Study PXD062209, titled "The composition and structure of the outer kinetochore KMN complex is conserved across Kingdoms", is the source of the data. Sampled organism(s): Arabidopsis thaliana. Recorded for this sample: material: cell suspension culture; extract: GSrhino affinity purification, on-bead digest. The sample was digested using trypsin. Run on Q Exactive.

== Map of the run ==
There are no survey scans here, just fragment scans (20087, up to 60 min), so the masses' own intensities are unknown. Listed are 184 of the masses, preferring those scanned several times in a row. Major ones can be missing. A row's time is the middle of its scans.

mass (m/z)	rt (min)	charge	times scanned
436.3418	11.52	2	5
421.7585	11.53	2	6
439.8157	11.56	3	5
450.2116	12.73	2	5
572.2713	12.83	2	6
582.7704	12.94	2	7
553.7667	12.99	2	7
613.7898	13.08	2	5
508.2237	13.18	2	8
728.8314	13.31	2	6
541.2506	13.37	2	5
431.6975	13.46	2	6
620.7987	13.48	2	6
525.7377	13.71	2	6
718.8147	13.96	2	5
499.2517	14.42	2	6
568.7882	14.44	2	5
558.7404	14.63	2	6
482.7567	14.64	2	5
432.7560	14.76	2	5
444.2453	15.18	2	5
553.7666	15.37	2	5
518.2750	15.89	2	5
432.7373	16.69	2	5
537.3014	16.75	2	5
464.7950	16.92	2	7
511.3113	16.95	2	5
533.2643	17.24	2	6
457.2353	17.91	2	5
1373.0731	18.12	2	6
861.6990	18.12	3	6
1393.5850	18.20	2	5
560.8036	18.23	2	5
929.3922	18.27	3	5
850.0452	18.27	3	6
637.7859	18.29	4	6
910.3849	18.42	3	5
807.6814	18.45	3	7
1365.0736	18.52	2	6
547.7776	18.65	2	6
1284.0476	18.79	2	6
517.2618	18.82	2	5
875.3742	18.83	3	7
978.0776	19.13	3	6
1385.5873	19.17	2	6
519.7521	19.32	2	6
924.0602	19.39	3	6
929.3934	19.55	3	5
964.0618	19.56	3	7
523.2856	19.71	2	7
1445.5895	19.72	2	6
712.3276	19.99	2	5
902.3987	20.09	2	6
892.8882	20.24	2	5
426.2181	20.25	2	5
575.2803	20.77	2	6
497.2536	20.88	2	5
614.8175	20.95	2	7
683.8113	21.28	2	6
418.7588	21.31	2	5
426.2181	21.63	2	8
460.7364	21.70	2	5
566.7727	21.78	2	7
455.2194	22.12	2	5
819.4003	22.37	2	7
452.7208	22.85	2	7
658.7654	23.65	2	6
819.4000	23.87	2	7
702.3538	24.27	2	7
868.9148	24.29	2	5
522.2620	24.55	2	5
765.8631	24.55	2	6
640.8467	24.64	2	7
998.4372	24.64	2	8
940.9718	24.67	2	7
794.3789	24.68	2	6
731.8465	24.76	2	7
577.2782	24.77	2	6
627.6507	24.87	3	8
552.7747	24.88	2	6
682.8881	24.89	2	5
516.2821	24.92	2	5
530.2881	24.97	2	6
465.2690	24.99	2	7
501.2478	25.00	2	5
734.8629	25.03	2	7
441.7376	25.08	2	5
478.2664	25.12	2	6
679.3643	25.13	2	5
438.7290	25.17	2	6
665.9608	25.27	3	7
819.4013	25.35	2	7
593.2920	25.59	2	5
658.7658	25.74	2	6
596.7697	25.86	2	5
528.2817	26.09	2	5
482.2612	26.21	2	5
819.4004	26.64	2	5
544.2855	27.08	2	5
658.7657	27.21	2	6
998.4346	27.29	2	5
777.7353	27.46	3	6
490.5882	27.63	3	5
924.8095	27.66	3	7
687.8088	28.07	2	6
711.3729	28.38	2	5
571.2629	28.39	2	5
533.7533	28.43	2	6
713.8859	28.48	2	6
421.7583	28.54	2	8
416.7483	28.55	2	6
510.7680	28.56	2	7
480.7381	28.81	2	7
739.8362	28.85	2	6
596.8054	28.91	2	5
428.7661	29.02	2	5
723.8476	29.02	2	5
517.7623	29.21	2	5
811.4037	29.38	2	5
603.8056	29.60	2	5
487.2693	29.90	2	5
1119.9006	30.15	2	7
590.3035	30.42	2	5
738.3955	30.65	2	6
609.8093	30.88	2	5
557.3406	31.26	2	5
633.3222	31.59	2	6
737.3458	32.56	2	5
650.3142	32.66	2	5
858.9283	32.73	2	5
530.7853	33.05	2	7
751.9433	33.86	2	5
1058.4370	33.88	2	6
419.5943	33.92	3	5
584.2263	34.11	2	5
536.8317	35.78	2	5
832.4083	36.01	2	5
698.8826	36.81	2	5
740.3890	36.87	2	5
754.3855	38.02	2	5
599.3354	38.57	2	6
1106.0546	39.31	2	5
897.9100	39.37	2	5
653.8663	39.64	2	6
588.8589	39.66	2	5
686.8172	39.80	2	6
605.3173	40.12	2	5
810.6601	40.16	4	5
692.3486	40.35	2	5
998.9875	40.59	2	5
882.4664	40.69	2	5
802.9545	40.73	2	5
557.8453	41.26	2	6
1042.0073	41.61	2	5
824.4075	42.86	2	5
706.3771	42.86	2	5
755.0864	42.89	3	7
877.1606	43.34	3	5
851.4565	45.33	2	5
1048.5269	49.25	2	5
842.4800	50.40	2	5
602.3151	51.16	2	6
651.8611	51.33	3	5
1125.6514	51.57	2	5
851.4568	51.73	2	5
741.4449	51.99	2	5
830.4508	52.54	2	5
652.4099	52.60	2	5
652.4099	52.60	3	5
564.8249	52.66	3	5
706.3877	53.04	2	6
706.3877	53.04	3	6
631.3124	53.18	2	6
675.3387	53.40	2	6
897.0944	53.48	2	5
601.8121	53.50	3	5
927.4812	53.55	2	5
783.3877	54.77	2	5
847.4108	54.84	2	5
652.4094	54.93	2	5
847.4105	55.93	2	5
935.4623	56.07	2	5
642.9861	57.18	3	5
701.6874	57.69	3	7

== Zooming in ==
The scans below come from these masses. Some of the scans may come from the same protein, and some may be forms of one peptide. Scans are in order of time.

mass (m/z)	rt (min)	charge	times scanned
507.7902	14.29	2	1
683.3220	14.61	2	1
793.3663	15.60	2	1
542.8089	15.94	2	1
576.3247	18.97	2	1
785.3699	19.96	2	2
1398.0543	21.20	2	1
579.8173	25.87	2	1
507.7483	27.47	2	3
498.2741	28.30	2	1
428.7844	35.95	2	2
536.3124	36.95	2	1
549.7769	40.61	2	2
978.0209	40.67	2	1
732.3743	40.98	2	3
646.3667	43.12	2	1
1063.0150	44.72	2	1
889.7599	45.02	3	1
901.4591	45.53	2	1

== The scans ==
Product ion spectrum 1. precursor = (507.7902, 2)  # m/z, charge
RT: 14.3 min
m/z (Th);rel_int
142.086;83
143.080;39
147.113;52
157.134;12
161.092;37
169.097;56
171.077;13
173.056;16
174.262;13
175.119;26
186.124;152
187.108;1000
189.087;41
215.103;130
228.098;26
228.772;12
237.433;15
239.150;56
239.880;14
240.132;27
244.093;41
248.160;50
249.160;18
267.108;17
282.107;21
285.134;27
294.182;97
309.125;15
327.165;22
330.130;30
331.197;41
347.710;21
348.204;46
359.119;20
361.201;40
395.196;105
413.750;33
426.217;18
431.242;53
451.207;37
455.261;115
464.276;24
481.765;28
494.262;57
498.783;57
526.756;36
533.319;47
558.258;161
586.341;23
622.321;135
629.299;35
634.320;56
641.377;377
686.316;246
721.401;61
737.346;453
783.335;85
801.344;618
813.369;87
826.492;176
Identified fragments: 147.113 y1 | 294.182 y2 | 431.242 y3 | 641.377 y5 | 826.492 y7 | 413.750 y7^2 | 464.276 y8^2 | 189.087 b2 | 721.401 b7 | 361.201 b7^2 | 171.077 b2-18 | 228.098 b3-18 | 161.092 a2 | 498.783 precursor-18^2 | 348.204 internal PLH
Peptide matches:
#1 STGKPLHFK 85%
From: Peptidyl-prolyl cis-trans isomerase CYP63 (CYP63, Q9LY75)
Further peaks fit a co-eluting peptide: DVDGAYM(+15.99)TK, charge 2, m/z 508.22; its peaks: 215.103 b2 | 248.160 y2 | 330.130 b3 | 395.196 y3 | 558.258 y4 | 629.299 y5 | 686.316 y6 | 801.344 y7

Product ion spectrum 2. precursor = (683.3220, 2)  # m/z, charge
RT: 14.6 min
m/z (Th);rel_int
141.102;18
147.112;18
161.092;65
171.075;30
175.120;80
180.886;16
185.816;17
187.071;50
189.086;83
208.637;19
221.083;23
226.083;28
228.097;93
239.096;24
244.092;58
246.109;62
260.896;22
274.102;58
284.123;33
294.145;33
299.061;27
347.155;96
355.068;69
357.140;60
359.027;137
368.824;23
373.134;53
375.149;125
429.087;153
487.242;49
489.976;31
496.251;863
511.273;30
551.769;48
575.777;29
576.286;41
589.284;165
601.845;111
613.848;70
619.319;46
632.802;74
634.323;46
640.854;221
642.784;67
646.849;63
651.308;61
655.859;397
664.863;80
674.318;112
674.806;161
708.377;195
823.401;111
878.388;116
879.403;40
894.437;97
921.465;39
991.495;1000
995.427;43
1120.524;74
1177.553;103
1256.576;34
Identified fragments: 175.120 y1 | 708.377 y6 | 823.401 y7 | 894.437 y8 | 991.495 y9 | 496.251 y9^2 | 1120.524 y10 | 1177.553 y11 | 589.284 y11^2 | 632.802 y12^2 | 189.086 b2 | 246.109 b3 | 375.149 b4 | 487.242 y9-18^2 | 551.769 y10-18^2 | 171.075 b2-18 | 228.097 b3-18 | 357.140 b4-18 | 161.092 a2 | 347.155 a4 | 674.318 precursor-18^2 | 674.806 precursor-17^2 | 187.071 internal GE | 274.102 internal SGE | 284.123 internal GEP
Peptide matches:
#1 TSGEPADSFGNKR 99%
From: DEAD-box ATP-dependent RNA helicase 26 (RH26, Q9FNM7)

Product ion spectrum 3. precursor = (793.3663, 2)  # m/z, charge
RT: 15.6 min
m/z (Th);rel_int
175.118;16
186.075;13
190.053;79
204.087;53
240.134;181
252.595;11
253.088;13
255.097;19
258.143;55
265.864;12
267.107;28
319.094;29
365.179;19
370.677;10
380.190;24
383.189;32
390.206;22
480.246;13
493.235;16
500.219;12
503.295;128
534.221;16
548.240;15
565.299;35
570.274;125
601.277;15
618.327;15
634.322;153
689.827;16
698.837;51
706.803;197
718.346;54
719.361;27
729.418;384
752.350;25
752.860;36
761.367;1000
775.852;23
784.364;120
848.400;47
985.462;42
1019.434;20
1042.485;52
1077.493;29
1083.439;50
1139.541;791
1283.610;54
Identified fragments: 175.118 y1 | 390.206 y4 | 503.295 y5 | 618.327 y6 | 719.361 y7 | 848.400 y8 | 985.462 y9 | 493.235 y9^2 | 1042.485 y10 | 1139.541 y11 | 570.274 y11^2 | 634.322 y12^2 | 698.837 y13^2 | 190.053 b1 | 319.094 b2 | 1083.439 b9 | 689.827 y13-18^2 | 255.097 b2-64 | 383.189 b3-64 | 1019.434 b9-64 | 761.367 precursor-64^2 | 784.364 precursor-18^2 | 240.134 internal EK-18 | 258.143 internal EK | 267.107 internal HE
Peptide matches:
#1 (+42.01)-M(+15.99)EKPGHETDIAGSR 99%
From: Embryo defective 3006 (C24_LOCUS18550, A0A5S9XTX8)

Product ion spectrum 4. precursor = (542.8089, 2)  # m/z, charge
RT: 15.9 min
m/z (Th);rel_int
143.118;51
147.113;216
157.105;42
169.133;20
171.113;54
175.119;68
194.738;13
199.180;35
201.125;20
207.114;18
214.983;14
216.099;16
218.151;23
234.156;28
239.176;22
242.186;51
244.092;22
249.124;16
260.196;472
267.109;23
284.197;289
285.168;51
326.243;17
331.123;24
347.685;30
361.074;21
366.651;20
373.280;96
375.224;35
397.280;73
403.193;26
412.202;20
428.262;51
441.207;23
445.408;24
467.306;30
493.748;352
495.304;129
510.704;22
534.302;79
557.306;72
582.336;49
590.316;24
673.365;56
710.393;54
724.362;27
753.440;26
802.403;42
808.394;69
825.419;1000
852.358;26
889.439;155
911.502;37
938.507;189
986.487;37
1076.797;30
Identified fragments: 147.113 y1 | 260.196 y2 | 375.224 y3 | 590.316 y5 | 285.168 b2 | 495.304 b4 | 582.336 b5 | 710.393 b6 | 825.419 b7 | 938.507 b8 | 242.186 y2-18 | 808.394 b7-17 | 467.306 a4 | 201.125 internal IS | 216.099 internal SQ | 244.092 internal QD | 331.123 internal SQD
Peptide matches:
#1 RQPISQDLK 99%
From: Peptidyl-prolyl cis-trans isomerase CYP63 (CYP63, Q9LY75)

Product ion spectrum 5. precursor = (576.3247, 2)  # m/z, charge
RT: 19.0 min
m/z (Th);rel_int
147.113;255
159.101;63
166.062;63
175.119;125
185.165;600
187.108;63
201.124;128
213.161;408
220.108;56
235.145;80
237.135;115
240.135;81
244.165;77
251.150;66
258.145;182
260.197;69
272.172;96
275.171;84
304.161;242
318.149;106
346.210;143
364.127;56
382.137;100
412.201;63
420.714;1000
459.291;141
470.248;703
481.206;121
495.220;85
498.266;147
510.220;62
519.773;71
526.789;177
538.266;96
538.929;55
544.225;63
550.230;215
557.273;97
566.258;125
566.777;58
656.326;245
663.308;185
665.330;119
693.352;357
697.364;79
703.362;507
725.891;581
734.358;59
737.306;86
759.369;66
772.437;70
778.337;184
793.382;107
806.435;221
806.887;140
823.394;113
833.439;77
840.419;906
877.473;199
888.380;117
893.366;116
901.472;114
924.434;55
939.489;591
Identified fragments: 147.113 y1 | 275.171 y2 | 346.210 y3 | 459.291 y4 | 703.362 y6 | 840.419 y7 | 420.714 y7^2 | 939.489 y8 | 470.248 y8^2 | 526.789 y9^2 | 213.161 b2 | 693.352 b6 | 806.435 b7 | 877.473 b8 | 258.145 y2-17 | 823.394 y7-17 | 412.201 y7-17^2 | 185.165 a2 | 237.135 internal VH | 364.127 internal HED-18 | 382.137 internal HED | 481.206 internal VHED | 495.220 internal HEDI
Peptide matches:
#1 VIVHEDIAQK 99%
From: Replication factor C subunit 3 (RFC3, Q8VXX4)

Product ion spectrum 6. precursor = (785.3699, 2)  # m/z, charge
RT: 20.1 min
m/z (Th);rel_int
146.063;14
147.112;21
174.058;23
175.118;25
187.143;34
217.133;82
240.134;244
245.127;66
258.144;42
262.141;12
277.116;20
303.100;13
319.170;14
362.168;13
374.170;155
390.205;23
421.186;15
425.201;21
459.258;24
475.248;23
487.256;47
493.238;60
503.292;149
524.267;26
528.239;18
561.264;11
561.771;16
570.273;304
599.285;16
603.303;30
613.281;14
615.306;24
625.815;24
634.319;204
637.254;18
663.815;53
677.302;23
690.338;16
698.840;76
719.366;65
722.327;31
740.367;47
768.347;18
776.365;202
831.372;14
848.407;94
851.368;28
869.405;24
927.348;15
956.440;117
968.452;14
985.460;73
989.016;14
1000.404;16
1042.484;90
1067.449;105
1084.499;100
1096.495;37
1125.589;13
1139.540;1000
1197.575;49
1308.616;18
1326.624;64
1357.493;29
Relative to scan 3, the neutral mass is about 15.99 Da lighter. Shared peaks include scan 3's y8, y9, y9^2, y10, y11, y11^2, y12^2 and y13^2. Moved by the same mass: that scan's b1 to 174.058, b2 to 303.100, b9 to 1067.449.
Identified fragments: 175.118 y1 | 319.170 y3 | 390.205 y4 | 503.292 y5 | 719.366 y7 | 848.407 y8 | 985.460 y9 | 493.238 y9^2 | 1042.484 y10 | 1139.540 y11 | 570.273 y11^2 | 634.319 y12^2 | 698.840 y13^2 | 174.058 b1 | 303.100 b2 | 722.327 b6 | 851.368 b7 | 1067.449 b9 | 561.264 y11-18^2 | 146.063 a1 | 776.365 precursor-18^2 | 240.134 internal EK-18 | 258.144 internal EK | 637.254 internal PGHETD
Peptide matches:
#1 (+42.01)-MEKPGHETDIAGSR 99%
From: Embryo defective 3006 (C24_LOCUS18550, A0A5S9XTX8)

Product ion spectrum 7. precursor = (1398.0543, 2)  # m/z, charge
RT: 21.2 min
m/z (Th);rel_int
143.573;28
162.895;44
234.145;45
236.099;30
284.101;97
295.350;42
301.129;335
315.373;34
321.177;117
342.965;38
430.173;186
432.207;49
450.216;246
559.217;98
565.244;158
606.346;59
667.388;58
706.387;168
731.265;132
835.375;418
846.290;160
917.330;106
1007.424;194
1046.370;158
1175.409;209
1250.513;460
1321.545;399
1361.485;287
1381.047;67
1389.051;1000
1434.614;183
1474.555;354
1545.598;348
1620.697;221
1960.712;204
Identified fragments: 234.145 y2 | 321.177 y3 | 450.216 y4 | 565.244 y5 | 835.375 y8 | 1007.424 y10 | 1250.513 y13 | 1321.545 y14 | 1434.614 y15 | 1620.697 y17 | 301.129 b2 | 430.173 b3 | 559.217 b4 | 731.265 b6 | 846.290 b7 | 917.330 b8 | 1046.370 b9 | 1175.409 b10 | 1361.485 b12 | 1474.555 b13 | 1545.598 b14 | 1960.712 b19 | 432.207 y4-18 | 1389.051 precursor-18^2
Peptide matches:
#1 YHEEGDDAEEGEIAGGEGDGNVDESSK 99%
From: Eukaryotic translation initiation factor 4E-1 (EIF4E1, O23252)

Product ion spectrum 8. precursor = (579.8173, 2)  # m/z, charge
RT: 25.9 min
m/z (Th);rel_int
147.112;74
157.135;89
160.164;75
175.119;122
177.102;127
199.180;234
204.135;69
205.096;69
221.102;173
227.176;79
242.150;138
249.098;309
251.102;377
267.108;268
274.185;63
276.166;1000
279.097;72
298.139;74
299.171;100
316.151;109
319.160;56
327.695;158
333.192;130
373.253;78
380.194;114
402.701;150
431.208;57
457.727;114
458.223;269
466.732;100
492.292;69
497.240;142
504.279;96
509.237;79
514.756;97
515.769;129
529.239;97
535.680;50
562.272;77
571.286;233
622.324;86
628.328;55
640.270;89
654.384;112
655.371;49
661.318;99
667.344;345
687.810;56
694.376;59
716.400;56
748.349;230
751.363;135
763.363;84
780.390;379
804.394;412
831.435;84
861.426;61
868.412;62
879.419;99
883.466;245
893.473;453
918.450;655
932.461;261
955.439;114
Identified fragments: 175.119 y1 | 276.166 y2 | 504.279 y4 | 667.344 y5 | 804.394 y6 | 402.701 y6^2 | 932.461 y7 | 466.732 y7^2 | 227.176 b2 | 492.292 b4 | 883.466 b7 | 457.727 y7-18^2 | 458.223 y7-17^2 | 514.756 y8-17^2 | 199.180 a2 | 529.239 internal HYID
Peptide matches:
#1 LLQHYIDTR 99%
From: Vacuolar protein sorting-associated protein 51 homolog (VPS51, Q0WQ75)

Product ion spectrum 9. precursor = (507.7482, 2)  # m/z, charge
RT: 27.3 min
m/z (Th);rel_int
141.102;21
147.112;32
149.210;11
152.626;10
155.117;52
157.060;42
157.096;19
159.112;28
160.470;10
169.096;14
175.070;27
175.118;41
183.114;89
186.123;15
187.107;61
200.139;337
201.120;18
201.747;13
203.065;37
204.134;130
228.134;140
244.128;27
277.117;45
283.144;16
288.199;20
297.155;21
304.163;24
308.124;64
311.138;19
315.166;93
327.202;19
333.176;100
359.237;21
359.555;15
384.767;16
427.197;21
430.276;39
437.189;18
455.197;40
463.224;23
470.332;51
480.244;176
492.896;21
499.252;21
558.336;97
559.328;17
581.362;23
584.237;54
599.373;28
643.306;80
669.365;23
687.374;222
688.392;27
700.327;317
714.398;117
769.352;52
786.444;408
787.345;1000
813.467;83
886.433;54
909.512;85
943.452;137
Identified fragments: 147.112 y1 | 204.134 y2 | 333.176 y3 | 480.244 y4 | 643.306 y5 | 700.327 y6 | 886.433 y8 | 943.452 y9 | 228.134 b3 | 315.166 b4 | 186.123 y2-18 | 187.107 y2-17 | 769.352 y7-18 | 297.155 b4-18 | 200.139 a3 | 244.128 internal GVS | 308.124 internal SGY
Peptide matches:
#1 AGVSGYFEGK 99%
From: Embryo defective 3006 (C24_LOCUS18550, A0A5S9XTX8)
Further peaks fit a co-eluting peptide: NIVEQAAIR, charge 2, m/z 507.29; its peaks: 175.118 y1 | 327.202 b3 | 359.237 y3 | 430.276 y4 | 558.336 y5 | 687.374 y6 | 786.444 y7

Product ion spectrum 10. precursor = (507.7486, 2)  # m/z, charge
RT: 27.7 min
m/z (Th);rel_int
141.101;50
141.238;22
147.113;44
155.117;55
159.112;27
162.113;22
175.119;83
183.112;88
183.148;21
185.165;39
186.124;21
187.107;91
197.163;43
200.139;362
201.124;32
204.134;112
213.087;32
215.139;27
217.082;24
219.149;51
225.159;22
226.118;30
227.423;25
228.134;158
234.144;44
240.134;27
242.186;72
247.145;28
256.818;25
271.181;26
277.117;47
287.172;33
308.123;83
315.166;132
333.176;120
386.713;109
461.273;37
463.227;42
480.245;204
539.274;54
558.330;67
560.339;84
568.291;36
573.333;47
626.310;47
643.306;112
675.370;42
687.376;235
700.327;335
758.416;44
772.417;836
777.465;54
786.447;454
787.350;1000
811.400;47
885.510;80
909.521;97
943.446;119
Same precursor as scan 9 and at about the same time. Shared peaks include scan 9's b4, y1, y2, y3, y4, y5, y6 and y9.
Identified fragments: 147.113 y1 | 204.134 y2 | 333.176 y3 | 480.245 y4 | 643.306 y5 | 700.327 y6 | 943.446 y9 | 228.134 b3 | 315.166 b4 | 186.124 y2-18 | 187.107 y2-17 | 200.139 a3 | 287.172 a4 | 277.117 internal FE | 308.123 internal SGY
Peptide matches:
#1 AGVSGYFEGK 99%
From: Embryo defective 3006 (C24_LOCUS18550, A0A5S9XTX8)

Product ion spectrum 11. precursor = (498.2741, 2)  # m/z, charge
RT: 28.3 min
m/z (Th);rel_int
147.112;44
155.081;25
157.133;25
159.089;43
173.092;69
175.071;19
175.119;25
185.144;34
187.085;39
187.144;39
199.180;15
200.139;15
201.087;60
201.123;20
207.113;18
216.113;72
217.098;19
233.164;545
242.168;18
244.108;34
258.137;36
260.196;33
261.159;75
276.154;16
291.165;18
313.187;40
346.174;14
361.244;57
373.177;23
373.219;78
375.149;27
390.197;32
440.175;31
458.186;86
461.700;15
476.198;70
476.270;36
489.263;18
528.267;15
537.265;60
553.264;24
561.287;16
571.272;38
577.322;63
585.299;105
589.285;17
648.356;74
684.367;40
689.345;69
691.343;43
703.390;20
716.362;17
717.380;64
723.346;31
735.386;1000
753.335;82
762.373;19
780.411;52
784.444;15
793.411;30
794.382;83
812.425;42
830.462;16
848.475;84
Identified fragments: 147.112 y1 | 260.196 y2 | 361.244 y3 | 476.270 y4 | 577.322 y5 | 648.356 y6 | 735.386 y7 | 848.475 y8 | 261.159 b2 | 717.380 y7-18 | 830.462 y8-18 | 233.164 a2 | 489.263 precursor-18^2 | 155.081 internal AT-18 | 173.092 internal AT | 201.123 internal IS | 375.149 internal SATD
Peptide matches:
#1 FISATDTIK 99%
From: Vacuolar protein sorting-associated protein 51 homolog (VPS51, Q0WQ75)

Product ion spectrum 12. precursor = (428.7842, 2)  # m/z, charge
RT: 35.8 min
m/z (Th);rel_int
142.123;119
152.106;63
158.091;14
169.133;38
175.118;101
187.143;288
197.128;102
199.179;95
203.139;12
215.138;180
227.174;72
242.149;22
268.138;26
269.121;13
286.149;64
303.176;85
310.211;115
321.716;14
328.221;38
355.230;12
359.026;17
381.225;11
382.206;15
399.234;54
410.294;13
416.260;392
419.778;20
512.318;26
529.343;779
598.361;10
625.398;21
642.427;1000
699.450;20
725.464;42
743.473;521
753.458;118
Identified fragments: 175.118 y1 | 303.176 y2 | 416.260 y3 | 529.343 y4 | 642.427 y5 | 321.716 y5^2 | 743.473 y6 | 215.138 b2 | 328.221 b3 | 158.091 y1-17 | 286.149 y2-17 | 399.234 y3-17 | 512.318 y4-17 | 625.398 y5-17 | 725.464 y6-18 | 197.128 b2-18 | 310.211 b3-18 | 187.143 a2 | 419.778 precursor-18^2 | 199.179 internal IL-28 | 227.174 internal IL | 242.149 internal LQ | 355.230 internal LLQ
Peptide matches:
#1 LTILLQR 99%
From: Embryo defective 3006 (C24_LOCUS18550, A0A5S9XTX8)

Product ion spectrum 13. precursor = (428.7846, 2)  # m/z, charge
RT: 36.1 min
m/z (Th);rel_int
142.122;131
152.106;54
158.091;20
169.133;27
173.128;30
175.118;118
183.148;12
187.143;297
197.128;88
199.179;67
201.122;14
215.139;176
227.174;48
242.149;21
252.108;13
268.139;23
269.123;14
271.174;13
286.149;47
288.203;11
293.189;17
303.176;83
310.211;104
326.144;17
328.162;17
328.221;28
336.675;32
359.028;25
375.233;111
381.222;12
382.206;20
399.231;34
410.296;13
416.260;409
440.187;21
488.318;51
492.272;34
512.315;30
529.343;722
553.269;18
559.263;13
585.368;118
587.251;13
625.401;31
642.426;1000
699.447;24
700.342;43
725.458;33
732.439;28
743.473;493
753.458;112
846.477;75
Same precursor as scan 12 and at about the same time. Shared peaks include that scan's b2, b3, y1, y2, y3, y4, y5 and y6.
Identified fragments: 175.118 y1 | 303.176 y2 | 416.260 y3 | 529.343 y4 | 642.426 y5 | 743.473 y6 | 215.139 b2 | 328.221 b3 | 158.091 y1-17 | 286.149 y2-17 | 399.231 y3-17 | 512.315 y4-17 | 625.401 y5-17 | 725.458 y6-18 | 197.128 b2-18 | 310.211 b3-18 | 187.143 a2 | 199.179 internal IL-28 | 227.174 internal IL | 242.149 internal LQ
Peptide matches:
#1 LTILLQR 99%
From: Embryo defective 3006 (C24_LOCUS18550, A0A5S9XTX8)

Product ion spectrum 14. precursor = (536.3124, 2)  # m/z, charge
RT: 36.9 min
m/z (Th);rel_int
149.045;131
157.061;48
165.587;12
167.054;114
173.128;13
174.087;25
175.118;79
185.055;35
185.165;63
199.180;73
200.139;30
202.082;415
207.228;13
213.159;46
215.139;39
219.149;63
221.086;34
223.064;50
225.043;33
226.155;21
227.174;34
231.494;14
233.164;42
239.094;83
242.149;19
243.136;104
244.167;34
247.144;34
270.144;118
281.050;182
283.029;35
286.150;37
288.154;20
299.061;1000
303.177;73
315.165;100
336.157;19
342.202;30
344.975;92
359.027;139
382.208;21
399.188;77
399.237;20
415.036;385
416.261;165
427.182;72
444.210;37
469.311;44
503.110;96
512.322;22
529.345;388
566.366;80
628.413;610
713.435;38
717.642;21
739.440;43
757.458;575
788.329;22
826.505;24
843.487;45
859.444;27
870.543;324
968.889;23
Identified fragments: 175.118 y1 | 303.177 y2 | 416.261 y3 | 529.345 y4 | 628.413 y5 | 757.458 y6 | 870.543 y7 | 202.082 b2 | 315.165 b3 | 444.210 b4 | 286.150 y2-17 | 399.237 y3-17 | 512.322 y4-17 | 739.440 y6-18 | 185.055 b2-17 | 427.182 b4-17 | 174.087 a2 | 185.165 internal VL-28 | 199.180 internal LL-28 | 213.159 internal VL | 215.139 internal LE-28 | 227.174 internal LL | 242.149 internal LQ | 243.136 internal LE | 342.202 internal LEV
Peptide matches:
#1 SNLEVLLQR 99%
From: Vacuolar protein sorting-associated protein 51 homolog (VPS51, Q0WQ75)

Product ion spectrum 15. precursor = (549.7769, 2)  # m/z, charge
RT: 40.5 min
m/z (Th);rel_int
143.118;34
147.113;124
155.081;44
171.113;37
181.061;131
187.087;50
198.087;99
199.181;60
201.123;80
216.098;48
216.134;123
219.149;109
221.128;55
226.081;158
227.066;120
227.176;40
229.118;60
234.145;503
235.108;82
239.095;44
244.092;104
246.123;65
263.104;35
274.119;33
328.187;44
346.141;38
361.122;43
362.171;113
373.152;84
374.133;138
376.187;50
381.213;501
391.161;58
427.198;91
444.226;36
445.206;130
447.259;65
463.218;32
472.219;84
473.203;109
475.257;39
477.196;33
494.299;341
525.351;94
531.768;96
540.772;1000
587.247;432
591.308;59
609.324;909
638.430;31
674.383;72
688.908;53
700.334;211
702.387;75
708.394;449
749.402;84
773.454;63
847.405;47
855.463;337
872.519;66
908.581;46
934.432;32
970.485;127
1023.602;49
Identified fragments: 147.113 y1 | 234.145 y2 | 381.213 y3 | 494.299 y4 | 609.324 y5 | 708.394 y6 | 855.463 y7 | 970.485 y8 | 244.092 b2 | 391.161 b3 | 216.134 y2-18 | 591.308 y5-18 | 226.081 b2-18 | 227.066 b2-17 | 373.152 b3-18 | 374.133 b3-17 | 472.219 b4-18 | 473.203 b4-17 | 587.247 b5-18 | 700.334 b6-18 | 847.405 b7-18 | 934.432 b8-18 | 216.098 a2 | 540.772 precursor-18^2 | 201.123 internal DI-28 | 229.118 internal DI | 235.108 internal FS | 263.104 internal DF | 328.187 internal VDI | 362.171 internal DFV | 376.187 internal DIF | 463.218 internal DIFS | 475.257 internal FVDI | 477.196 internal DFVD
Peptide matches:
#1 QDFVDIFSK 99%
From: Embryo defective 3006 (C24_LOCUS18550, A0A5S9XTX8)

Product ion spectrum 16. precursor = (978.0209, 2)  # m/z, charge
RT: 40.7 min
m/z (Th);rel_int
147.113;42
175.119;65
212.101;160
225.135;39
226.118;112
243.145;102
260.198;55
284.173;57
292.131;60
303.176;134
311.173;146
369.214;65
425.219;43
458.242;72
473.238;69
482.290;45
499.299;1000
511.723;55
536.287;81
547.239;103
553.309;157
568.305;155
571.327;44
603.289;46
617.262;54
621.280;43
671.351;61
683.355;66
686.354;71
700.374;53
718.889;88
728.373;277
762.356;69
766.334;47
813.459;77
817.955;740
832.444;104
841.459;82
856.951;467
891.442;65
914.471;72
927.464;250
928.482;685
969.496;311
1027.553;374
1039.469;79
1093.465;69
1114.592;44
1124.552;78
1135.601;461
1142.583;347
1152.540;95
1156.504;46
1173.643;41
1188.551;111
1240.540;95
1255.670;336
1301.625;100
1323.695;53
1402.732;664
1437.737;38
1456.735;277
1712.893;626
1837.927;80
Identified fragments: 175.119 y1 | 303.176 y2 | 499.299 y4 | 671.351 y6 | 728.373 y7 | 841.459 y8 | 1142.583 y11 | 1255.670 y12 | 1402.732 y13 | 1712.893 y16 | 856.951 y16^2 | 243.145 b2 | 553.309 b5 | 700.374 b6 | 813.459 b7 | 928.482 b8 | 1027.553 b9 | 1114.592 b10 | 1456.735 b14 | 1124.552 y11-18 | 225.135 b2-18 | 226.118 b2-17 | 536.287 b5-17 | 683.355 b6-17 | 1323.695 b13-18 | 969.496 precursor-17^2 | 212.101 internal NP | 311.173 internal PNV | 458.242 internal PNVF | 571.327 internal PNVFL | 686.354 internal PNVFLD
Peptide matches:
#1 KNPNVFLDVSIGGDPVQR 99%
From: Peptidyl-prolyl cis-trans isomerase CYP63 (CYP63, Q9LY75)

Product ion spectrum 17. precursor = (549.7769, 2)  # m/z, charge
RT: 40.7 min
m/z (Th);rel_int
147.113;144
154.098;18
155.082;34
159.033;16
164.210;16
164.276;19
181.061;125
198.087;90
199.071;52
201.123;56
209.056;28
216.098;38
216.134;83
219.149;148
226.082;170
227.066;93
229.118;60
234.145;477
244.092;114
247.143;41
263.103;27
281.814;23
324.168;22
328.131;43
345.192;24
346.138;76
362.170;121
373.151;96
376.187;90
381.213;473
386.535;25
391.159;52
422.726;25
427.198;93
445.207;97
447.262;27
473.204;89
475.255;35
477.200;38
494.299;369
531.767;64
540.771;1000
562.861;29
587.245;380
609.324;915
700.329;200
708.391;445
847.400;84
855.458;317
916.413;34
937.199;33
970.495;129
Same precursor as scan 15 and at about the same time. Recurring here: scan 15's y1, y2, y3, y4, y5, y6, y7 and y8.
Identified fragments: 147.113 y1 | 234.145 y2 | 381.213 y3 | 494.299 y4 | 609.324 y5 | 708.391 y6 | 855.458 y7 | 970.495 y8 | 244.092 b2 | 391.159 b3 | 216.134 y2-18 | 226.082 b2-18 | 227.066 b2-17 | 373.151 b3-18 | 473.204 b4-17 | 587.245 b5-18 | 700.329 b6-18 | 847.400 b7-18 | 216.098 a2 | 540.771 precursor-18^2 | 201.123 internal DI-28 | 219.149 internal FV-28 | 229.118 internal DI | 247.143 internal FV | 263.103 internal DF | 362.170 internal DFV | 376.187 internal DIF | 475.255 internal FVDI | 477.200 internal DFVD
Peptide matches:
#1 QDFVDIFSK 99%
From: Embryo defective 3006 (C24_LOCUS18550, A0A5S9XTX8)

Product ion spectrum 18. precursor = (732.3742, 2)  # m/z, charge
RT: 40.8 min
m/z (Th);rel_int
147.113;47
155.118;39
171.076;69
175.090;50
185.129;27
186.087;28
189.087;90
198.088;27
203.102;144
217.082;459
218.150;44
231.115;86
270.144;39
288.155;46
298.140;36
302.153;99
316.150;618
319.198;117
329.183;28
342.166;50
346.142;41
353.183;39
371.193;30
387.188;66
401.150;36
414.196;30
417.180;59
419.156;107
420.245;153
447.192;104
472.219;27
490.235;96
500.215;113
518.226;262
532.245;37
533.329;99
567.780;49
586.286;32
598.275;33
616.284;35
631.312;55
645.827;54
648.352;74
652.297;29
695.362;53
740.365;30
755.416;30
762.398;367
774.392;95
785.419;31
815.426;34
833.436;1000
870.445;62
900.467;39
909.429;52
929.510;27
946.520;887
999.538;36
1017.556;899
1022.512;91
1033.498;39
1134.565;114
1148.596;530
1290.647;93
Identified fragments: 147.113 y1 | 218.150 y2 | 319.198 y3 | 420.245 y4 | 533.329 y5 | 648.352 y6 | 762.398 y7 | 833.436 y8 | 946.520 y9 | 1017.556 y10 | 1148.596 y11 | 217.082 b2 | 316.150 b3 | 447.192 b4 | 518.226 b5 | 631.312 b6 | 815.426 y8-18 | 999.538 y10-18 | 298.140 b3-18 | 500.215 b5-18 | 189.087 a2 | 288.155 a3 | 490.235 a5 | 185.129 internal AI | 186.087 internal AN | 203.102 internal TT | 231.115 internal VM | 302.153 internal VMA | 346.142 internal DVM | 414.196 internal IAND | 417.180 internal DVMA
Peptide matches:
#1 TDVMAIANDLTTAK 99%
From: Embryo defective 3006 (C24_LOCUS18550, A0A5S9XTX8)

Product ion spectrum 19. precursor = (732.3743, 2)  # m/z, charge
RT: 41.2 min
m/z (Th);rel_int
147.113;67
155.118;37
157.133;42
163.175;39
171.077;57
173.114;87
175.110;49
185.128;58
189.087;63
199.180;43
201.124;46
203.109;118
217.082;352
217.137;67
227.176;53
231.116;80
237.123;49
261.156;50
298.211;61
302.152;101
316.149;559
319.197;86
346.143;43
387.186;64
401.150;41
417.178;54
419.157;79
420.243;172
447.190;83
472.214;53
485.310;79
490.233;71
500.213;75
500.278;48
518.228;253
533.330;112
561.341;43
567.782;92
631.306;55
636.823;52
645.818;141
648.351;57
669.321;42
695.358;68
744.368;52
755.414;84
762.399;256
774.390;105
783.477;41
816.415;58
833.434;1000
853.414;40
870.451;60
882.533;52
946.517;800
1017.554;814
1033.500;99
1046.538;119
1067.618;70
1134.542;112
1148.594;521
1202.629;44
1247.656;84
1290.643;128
Same precursor as scan 18 and at about the same time. Recurring here: scan 18's y4, y5, y6, y7, y8, y9, y10 and y11.
Identified fragments: 147.113 y1 | 319.197 y3 | 420.243 y4 | 533.330 y5 | 648.351 y6 | 762.399 y7 | 833.434 y8 | 946.517 y9 | 1017.554 y10 | 1148.594 y11 | 1247.656 y12 | 217.082 b2 | 316.149 b3 | 447.190 b4 | 518.228 b5 | 631.306 b6 | 201.124 y2-17 | 816.415 y8-17 | 500.278 y10-18^2 | 500.213 b5-18 | 189.087 a2 | 490.233 a5 | 157.133 internal AI-28 | 185.128 internal AI | 231.116 internal VM | 302.152 internal VMA | 346.143 internal DVM | 417.178 internal DVMA
Peptide matches:
#1 TDVMAIANDLTTAK 99%
From: Embryo defective 3006 (C24_LOCUS18550, A0A5S9XTX8)

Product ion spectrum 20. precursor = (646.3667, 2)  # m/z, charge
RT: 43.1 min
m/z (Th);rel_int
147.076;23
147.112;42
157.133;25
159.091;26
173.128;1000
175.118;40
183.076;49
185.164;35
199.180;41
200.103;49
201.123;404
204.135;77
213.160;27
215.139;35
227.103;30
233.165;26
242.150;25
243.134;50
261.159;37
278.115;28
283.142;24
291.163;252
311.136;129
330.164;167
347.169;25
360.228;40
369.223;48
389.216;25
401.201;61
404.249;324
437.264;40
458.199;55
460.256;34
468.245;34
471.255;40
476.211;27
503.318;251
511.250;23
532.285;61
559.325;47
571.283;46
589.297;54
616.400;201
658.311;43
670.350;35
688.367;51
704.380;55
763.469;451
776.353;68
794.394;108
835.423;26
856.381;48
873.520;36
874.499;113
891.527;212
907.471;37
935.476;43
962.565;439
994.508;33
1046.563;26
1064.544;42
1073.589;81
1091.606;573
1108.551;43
Identified fragments: 147.112 y1 | 204.135 y2 | 291.163 y3 | 404.249 y4 | 503.318 y5 | 616.400 y6 | 763.469 y7 | 891.527 y8 | 962.565 y9 | 1091.606 y10 | 201.123 b2 | 330.164 b3 | 401.201 b4 | 873.520 y8-18 | 874.499 y8-17 | 437.264 y8-18^2 | 1073.589 y10-18 | 511.250 b5-18 | 658.311 b6-18 | 173.128 a2 | 185.164 internal LV-28 | 200.103 internal AQ | 213.160 internal LV | 215.139 internal LE-28 | 233.165 internal FL-28 | 243.134 internal LE | 261.159 internal FL | 347.169 internal AQF | 360.228 internal FLV | 389.216 internal QFL | 460.256 internal AQFL | 476.211 internal EAQF
Peptide matches:
#1 SLEAQFLVLSGK 99%
From: Vacuolar protein sorting-associated protein 51 homolog (VPS51, Q0WQ75)

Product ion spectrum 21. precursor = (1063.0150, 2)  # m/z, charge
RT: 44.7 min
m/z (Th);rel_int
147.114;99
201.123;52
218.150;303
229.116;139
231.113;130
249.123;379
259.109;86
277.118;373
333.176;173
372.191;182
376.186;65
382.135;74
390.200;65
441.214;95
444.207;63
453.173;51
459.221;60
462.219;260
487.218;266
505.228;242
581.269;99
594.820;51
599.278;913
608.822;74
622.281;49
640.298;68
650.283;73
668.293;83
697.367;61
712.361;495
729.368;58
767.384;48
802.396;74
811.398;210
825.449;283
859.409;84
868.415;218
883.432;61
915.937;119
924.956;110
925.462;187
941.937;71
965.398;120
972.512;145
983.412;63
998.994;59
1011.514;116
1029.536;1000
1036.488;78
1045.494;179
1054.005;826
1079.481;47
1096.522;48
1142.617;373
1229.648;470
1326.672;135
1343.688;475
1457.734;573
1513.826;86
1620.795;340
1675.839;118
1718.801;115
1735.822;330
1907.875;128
Identified fragments: 147.114 y1 | 218.150 y2 | 333.176 y3 | 462.219 y4 | 599.278 y5 | 712.361 y6 | 825.449 y7 | 972.512 y8 | 1029.536 y9 | 1142.617 y10 | 1229.648 y11 | 1343.688 y12 | 1457.734 y13 | 729.368 y13^2 | 1620.795 y14 | 1735.822 y15 | 868.415 y15^2 | 924.956 y16^2 | 277.118 b2 | 390.200 b3 | 505.228 b4 | 668.293 b5 | 983.412 b8 | 1907.875 b16 | 201.123 y2-17 | 444.207 y4-18 | 581.269 y5-18 | 1011.514 y9-18 | 1326.672 y12-17 | 802.396 y14-17^2 | 1718.801 y15-17 | 859.409 y15-18^2 | 259.109 b2-18 | 372.191 b3-18 | 487.218 b4-18 | 650.283 b5-18 | 965.398 b8-18 | 249.123 a2 | 640.298 a5 | 1054.005 precursor-18^2 | 229.116 internal LD | 376.186 internal FLD | 382.135 internal HED | 453.173 internal HEDA | 925.462 y16^2 iso1
Peptide matches:
#1 EFLDYNNSIGFIIHEDAK 99%
From: Eukaryotic translation initiation factor 4E-1 (EIF4E1, O23252)

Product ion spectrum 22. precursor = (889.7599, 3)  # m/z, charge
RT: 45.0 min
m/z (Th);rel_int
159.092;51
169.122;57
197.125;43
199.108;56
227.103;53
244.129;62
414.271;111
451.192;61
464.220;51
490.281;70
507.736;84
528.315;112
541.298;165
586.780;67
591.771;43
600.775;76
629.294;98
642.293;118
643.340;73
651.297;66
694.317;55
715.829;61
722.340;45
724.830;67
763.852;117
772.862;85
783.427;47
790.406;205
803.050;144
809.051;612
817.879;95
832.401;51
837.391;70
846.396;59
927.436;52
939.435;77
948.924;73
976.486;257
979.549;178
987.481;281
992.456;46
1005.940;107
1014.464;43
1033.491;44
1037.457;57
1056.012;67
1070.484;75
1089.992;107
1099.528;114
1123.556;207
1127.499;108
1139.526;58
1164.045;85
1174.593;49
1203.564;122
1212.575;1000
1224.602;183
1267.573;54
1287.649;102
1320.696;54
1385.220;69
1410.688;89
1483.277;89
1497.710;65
Identified fragments: 414.271 y4 | 528.315 y5 | 643.340 y6 | 790.406 y7 | 976.486 y8 | 1123.556 y9 | 1224.602 y10 | 1410.688 y11 | 1497.710 y12 | 817.879 y13^2 | 987.481 y16^2 | 1056.012 y17^2 | 1099.528 y18^2 | 1164.045 y19^2 | 1212.575 y20^2 | 244.129 b3 | 694.317 b7 | 1033.491 b10 | 629.294 b12^2 | 722.340 b13^2 | 772.862 b14^2 | 846.396 b15^2 | 939.435 b16^2 | 1070.484 b18^2 | 1127.499 b19^2 | 1203.564 y20-18^2 | 763.852 b14-18^2 | 837.391 b15-18^2 | 199.108 internal PE-28 | 227.103 internal PE | 451.192 internal PESH | 159.092 immonium W
Peptide matches:
#1 SGVPESHPLEHSWTFWFDNPAVK 99%
From: Eukaryotic translation initiation factor 4E-1 (EIF4E1, O23252)

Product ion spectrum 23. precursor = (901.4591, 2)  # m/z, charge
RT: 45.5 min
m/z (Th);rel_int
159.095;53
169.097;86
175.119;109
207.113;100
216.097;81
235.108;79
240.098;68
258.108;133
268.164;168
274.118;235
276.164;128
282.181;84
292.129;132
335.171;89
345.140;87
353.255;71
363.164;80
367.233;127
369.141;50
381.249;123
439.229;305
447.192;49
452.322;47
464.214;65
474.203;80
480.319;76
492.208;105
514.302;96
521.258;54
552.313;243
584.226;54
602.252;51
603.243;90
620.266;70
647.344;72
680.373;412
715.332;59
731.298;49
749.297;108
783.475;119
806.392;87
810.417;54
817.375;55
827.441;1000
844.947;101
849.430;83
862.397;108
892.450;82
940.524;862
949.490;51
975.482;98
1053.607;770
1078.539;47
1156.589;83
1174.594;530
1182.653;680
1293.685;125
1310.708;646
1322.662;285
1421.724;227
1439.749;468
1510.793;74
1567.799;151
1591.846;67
Identified fragments: 175.119 y1 | 276.164 y2 | 439.229 y3 | 552.313 y4 | 680.373 y5 | 827.441 y6 | 940.524 y7 | 1053.607 y8 | 1182.653 y9 | 1310.708 y10 | 1439.749 y11 | 1510.793 y12 | 1567.799 y13 | 235.108 b2 | 292.129 b3 | 363.164 b4 | 492.208 b5 | 620.266 b6 | 862.397 b8 | 975.482 b9 | 810.417 y6-17 | 1293.685 y10-17 | 647.344 y10-17^2 | 274.118 b3-18 | 474.203 b5-18 | 602.252 b6-18 | 603.243 b6-17 | 731.298 b7-18 | 207.113 a2 | 335.171 a4 | 464.214 a5 | 892.450 precursor-18^2 | 216.097 internal SGA | 240.098 internal EQ-18 | 258.108 internal EQ | 345.140 internal SGAE
Peptide matches:
#1 FSGAEQELLFQLYTR 99%
From: Embryo defective 3006 (C24_LOCUS18550, A0A5S9XTX8)

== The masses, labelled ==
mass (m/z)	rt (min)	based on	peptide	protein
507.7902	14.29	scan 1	STGKPLHFK	CYP63
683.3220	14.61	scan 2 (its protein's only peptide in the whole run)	TSGEPADSFGNKR	RH26 (rests on one peptide)
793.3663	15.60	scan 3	(+42.01)-M(+15.99)EKPGHETDIAGSR	Embryo defective 3006 (A0A5S9XTX8)
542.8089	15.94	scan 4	RQPISQDLK	CYP63
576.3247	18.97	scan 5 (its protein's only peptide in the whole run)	VIVHEDIAQK	RFC3 (rests on one peptide)
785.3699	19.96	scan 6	(+42.01)-MEKPGHETDIAGSR	Embryo defective 3006 (A0A5S9XTX8)
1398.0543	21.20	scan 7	YHEEGDDAEEGEIAGGEGDGNVDESSK	EIF4E1
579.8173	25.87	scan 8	LLQHYIDTR	VPS51
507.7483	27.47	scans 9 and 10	AGVSGYFEGK	Embryo defective 3006 (A0A5S9XTX8)
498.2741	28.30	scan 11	FISATDTIK	VPS51
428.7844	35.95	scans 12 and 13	LTILLQR	Embryo defective 3006 (A0A5S9XTX8)
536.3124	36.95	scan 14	SNLEVLLQR	VPS51
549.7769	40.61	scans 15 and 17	QDFVDIFSK	Embryo defective 3006 (A0A5S9XTX8)
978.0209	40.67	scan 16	KNPNVFLDVSIGGDPVQR	CYP63
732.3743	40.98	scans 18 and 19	TDVMAIANDLTTAK	Embryo defective 3006 (A0A5S9XTX8)
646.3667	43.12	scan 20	SLEAQFLVLSGK	VPS51
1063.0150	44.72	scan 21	EFLDYNNSIGFIIHEDAK	EIF4E1
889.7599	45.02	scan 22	SGVPESHPLEHSWTFWFDNPAVK	EIF4E1
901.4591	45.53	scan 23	FSGAEQELLFQLYTR	Embryo defective 3006 (A0A5S9XTX8)

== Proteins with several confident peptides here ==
- Scans 1, 4 and 16: 3 peptides of Peptidyl-prolyl cis-trans isomerase CYP63 (CYP63, Q9LY75). These scans cover residues 5-22, 52-60 and 522-530 of its 570 residues.
- Scans 3, 6, 9, 10, 12, 13, 15, 17, 18, 19 and 23: 6 peptides of Embryo defective 3006 (C24_LOCUS18550, A0A5S9XTX8). These scans cover residues 1-14, 36-59, 105-118, 125-131 and 165-174 of its 180 residues.
- Scans 7, 21 and 22: 3 peptides of Eukaryotic translation initiation factor 4E-1 (EIF4E1, O23252). These scans cover residues 27-76 and 206-223 of its 235 residues.
- Scans 8, 11, 14 and 20: 4 peptides of Vacuolar protein sorting-associated protein 51 homolog (VPS51, Q0WQ75). These scans cover residues 61-69, 95-103, 470-481 and 557-565 of its 780 residues.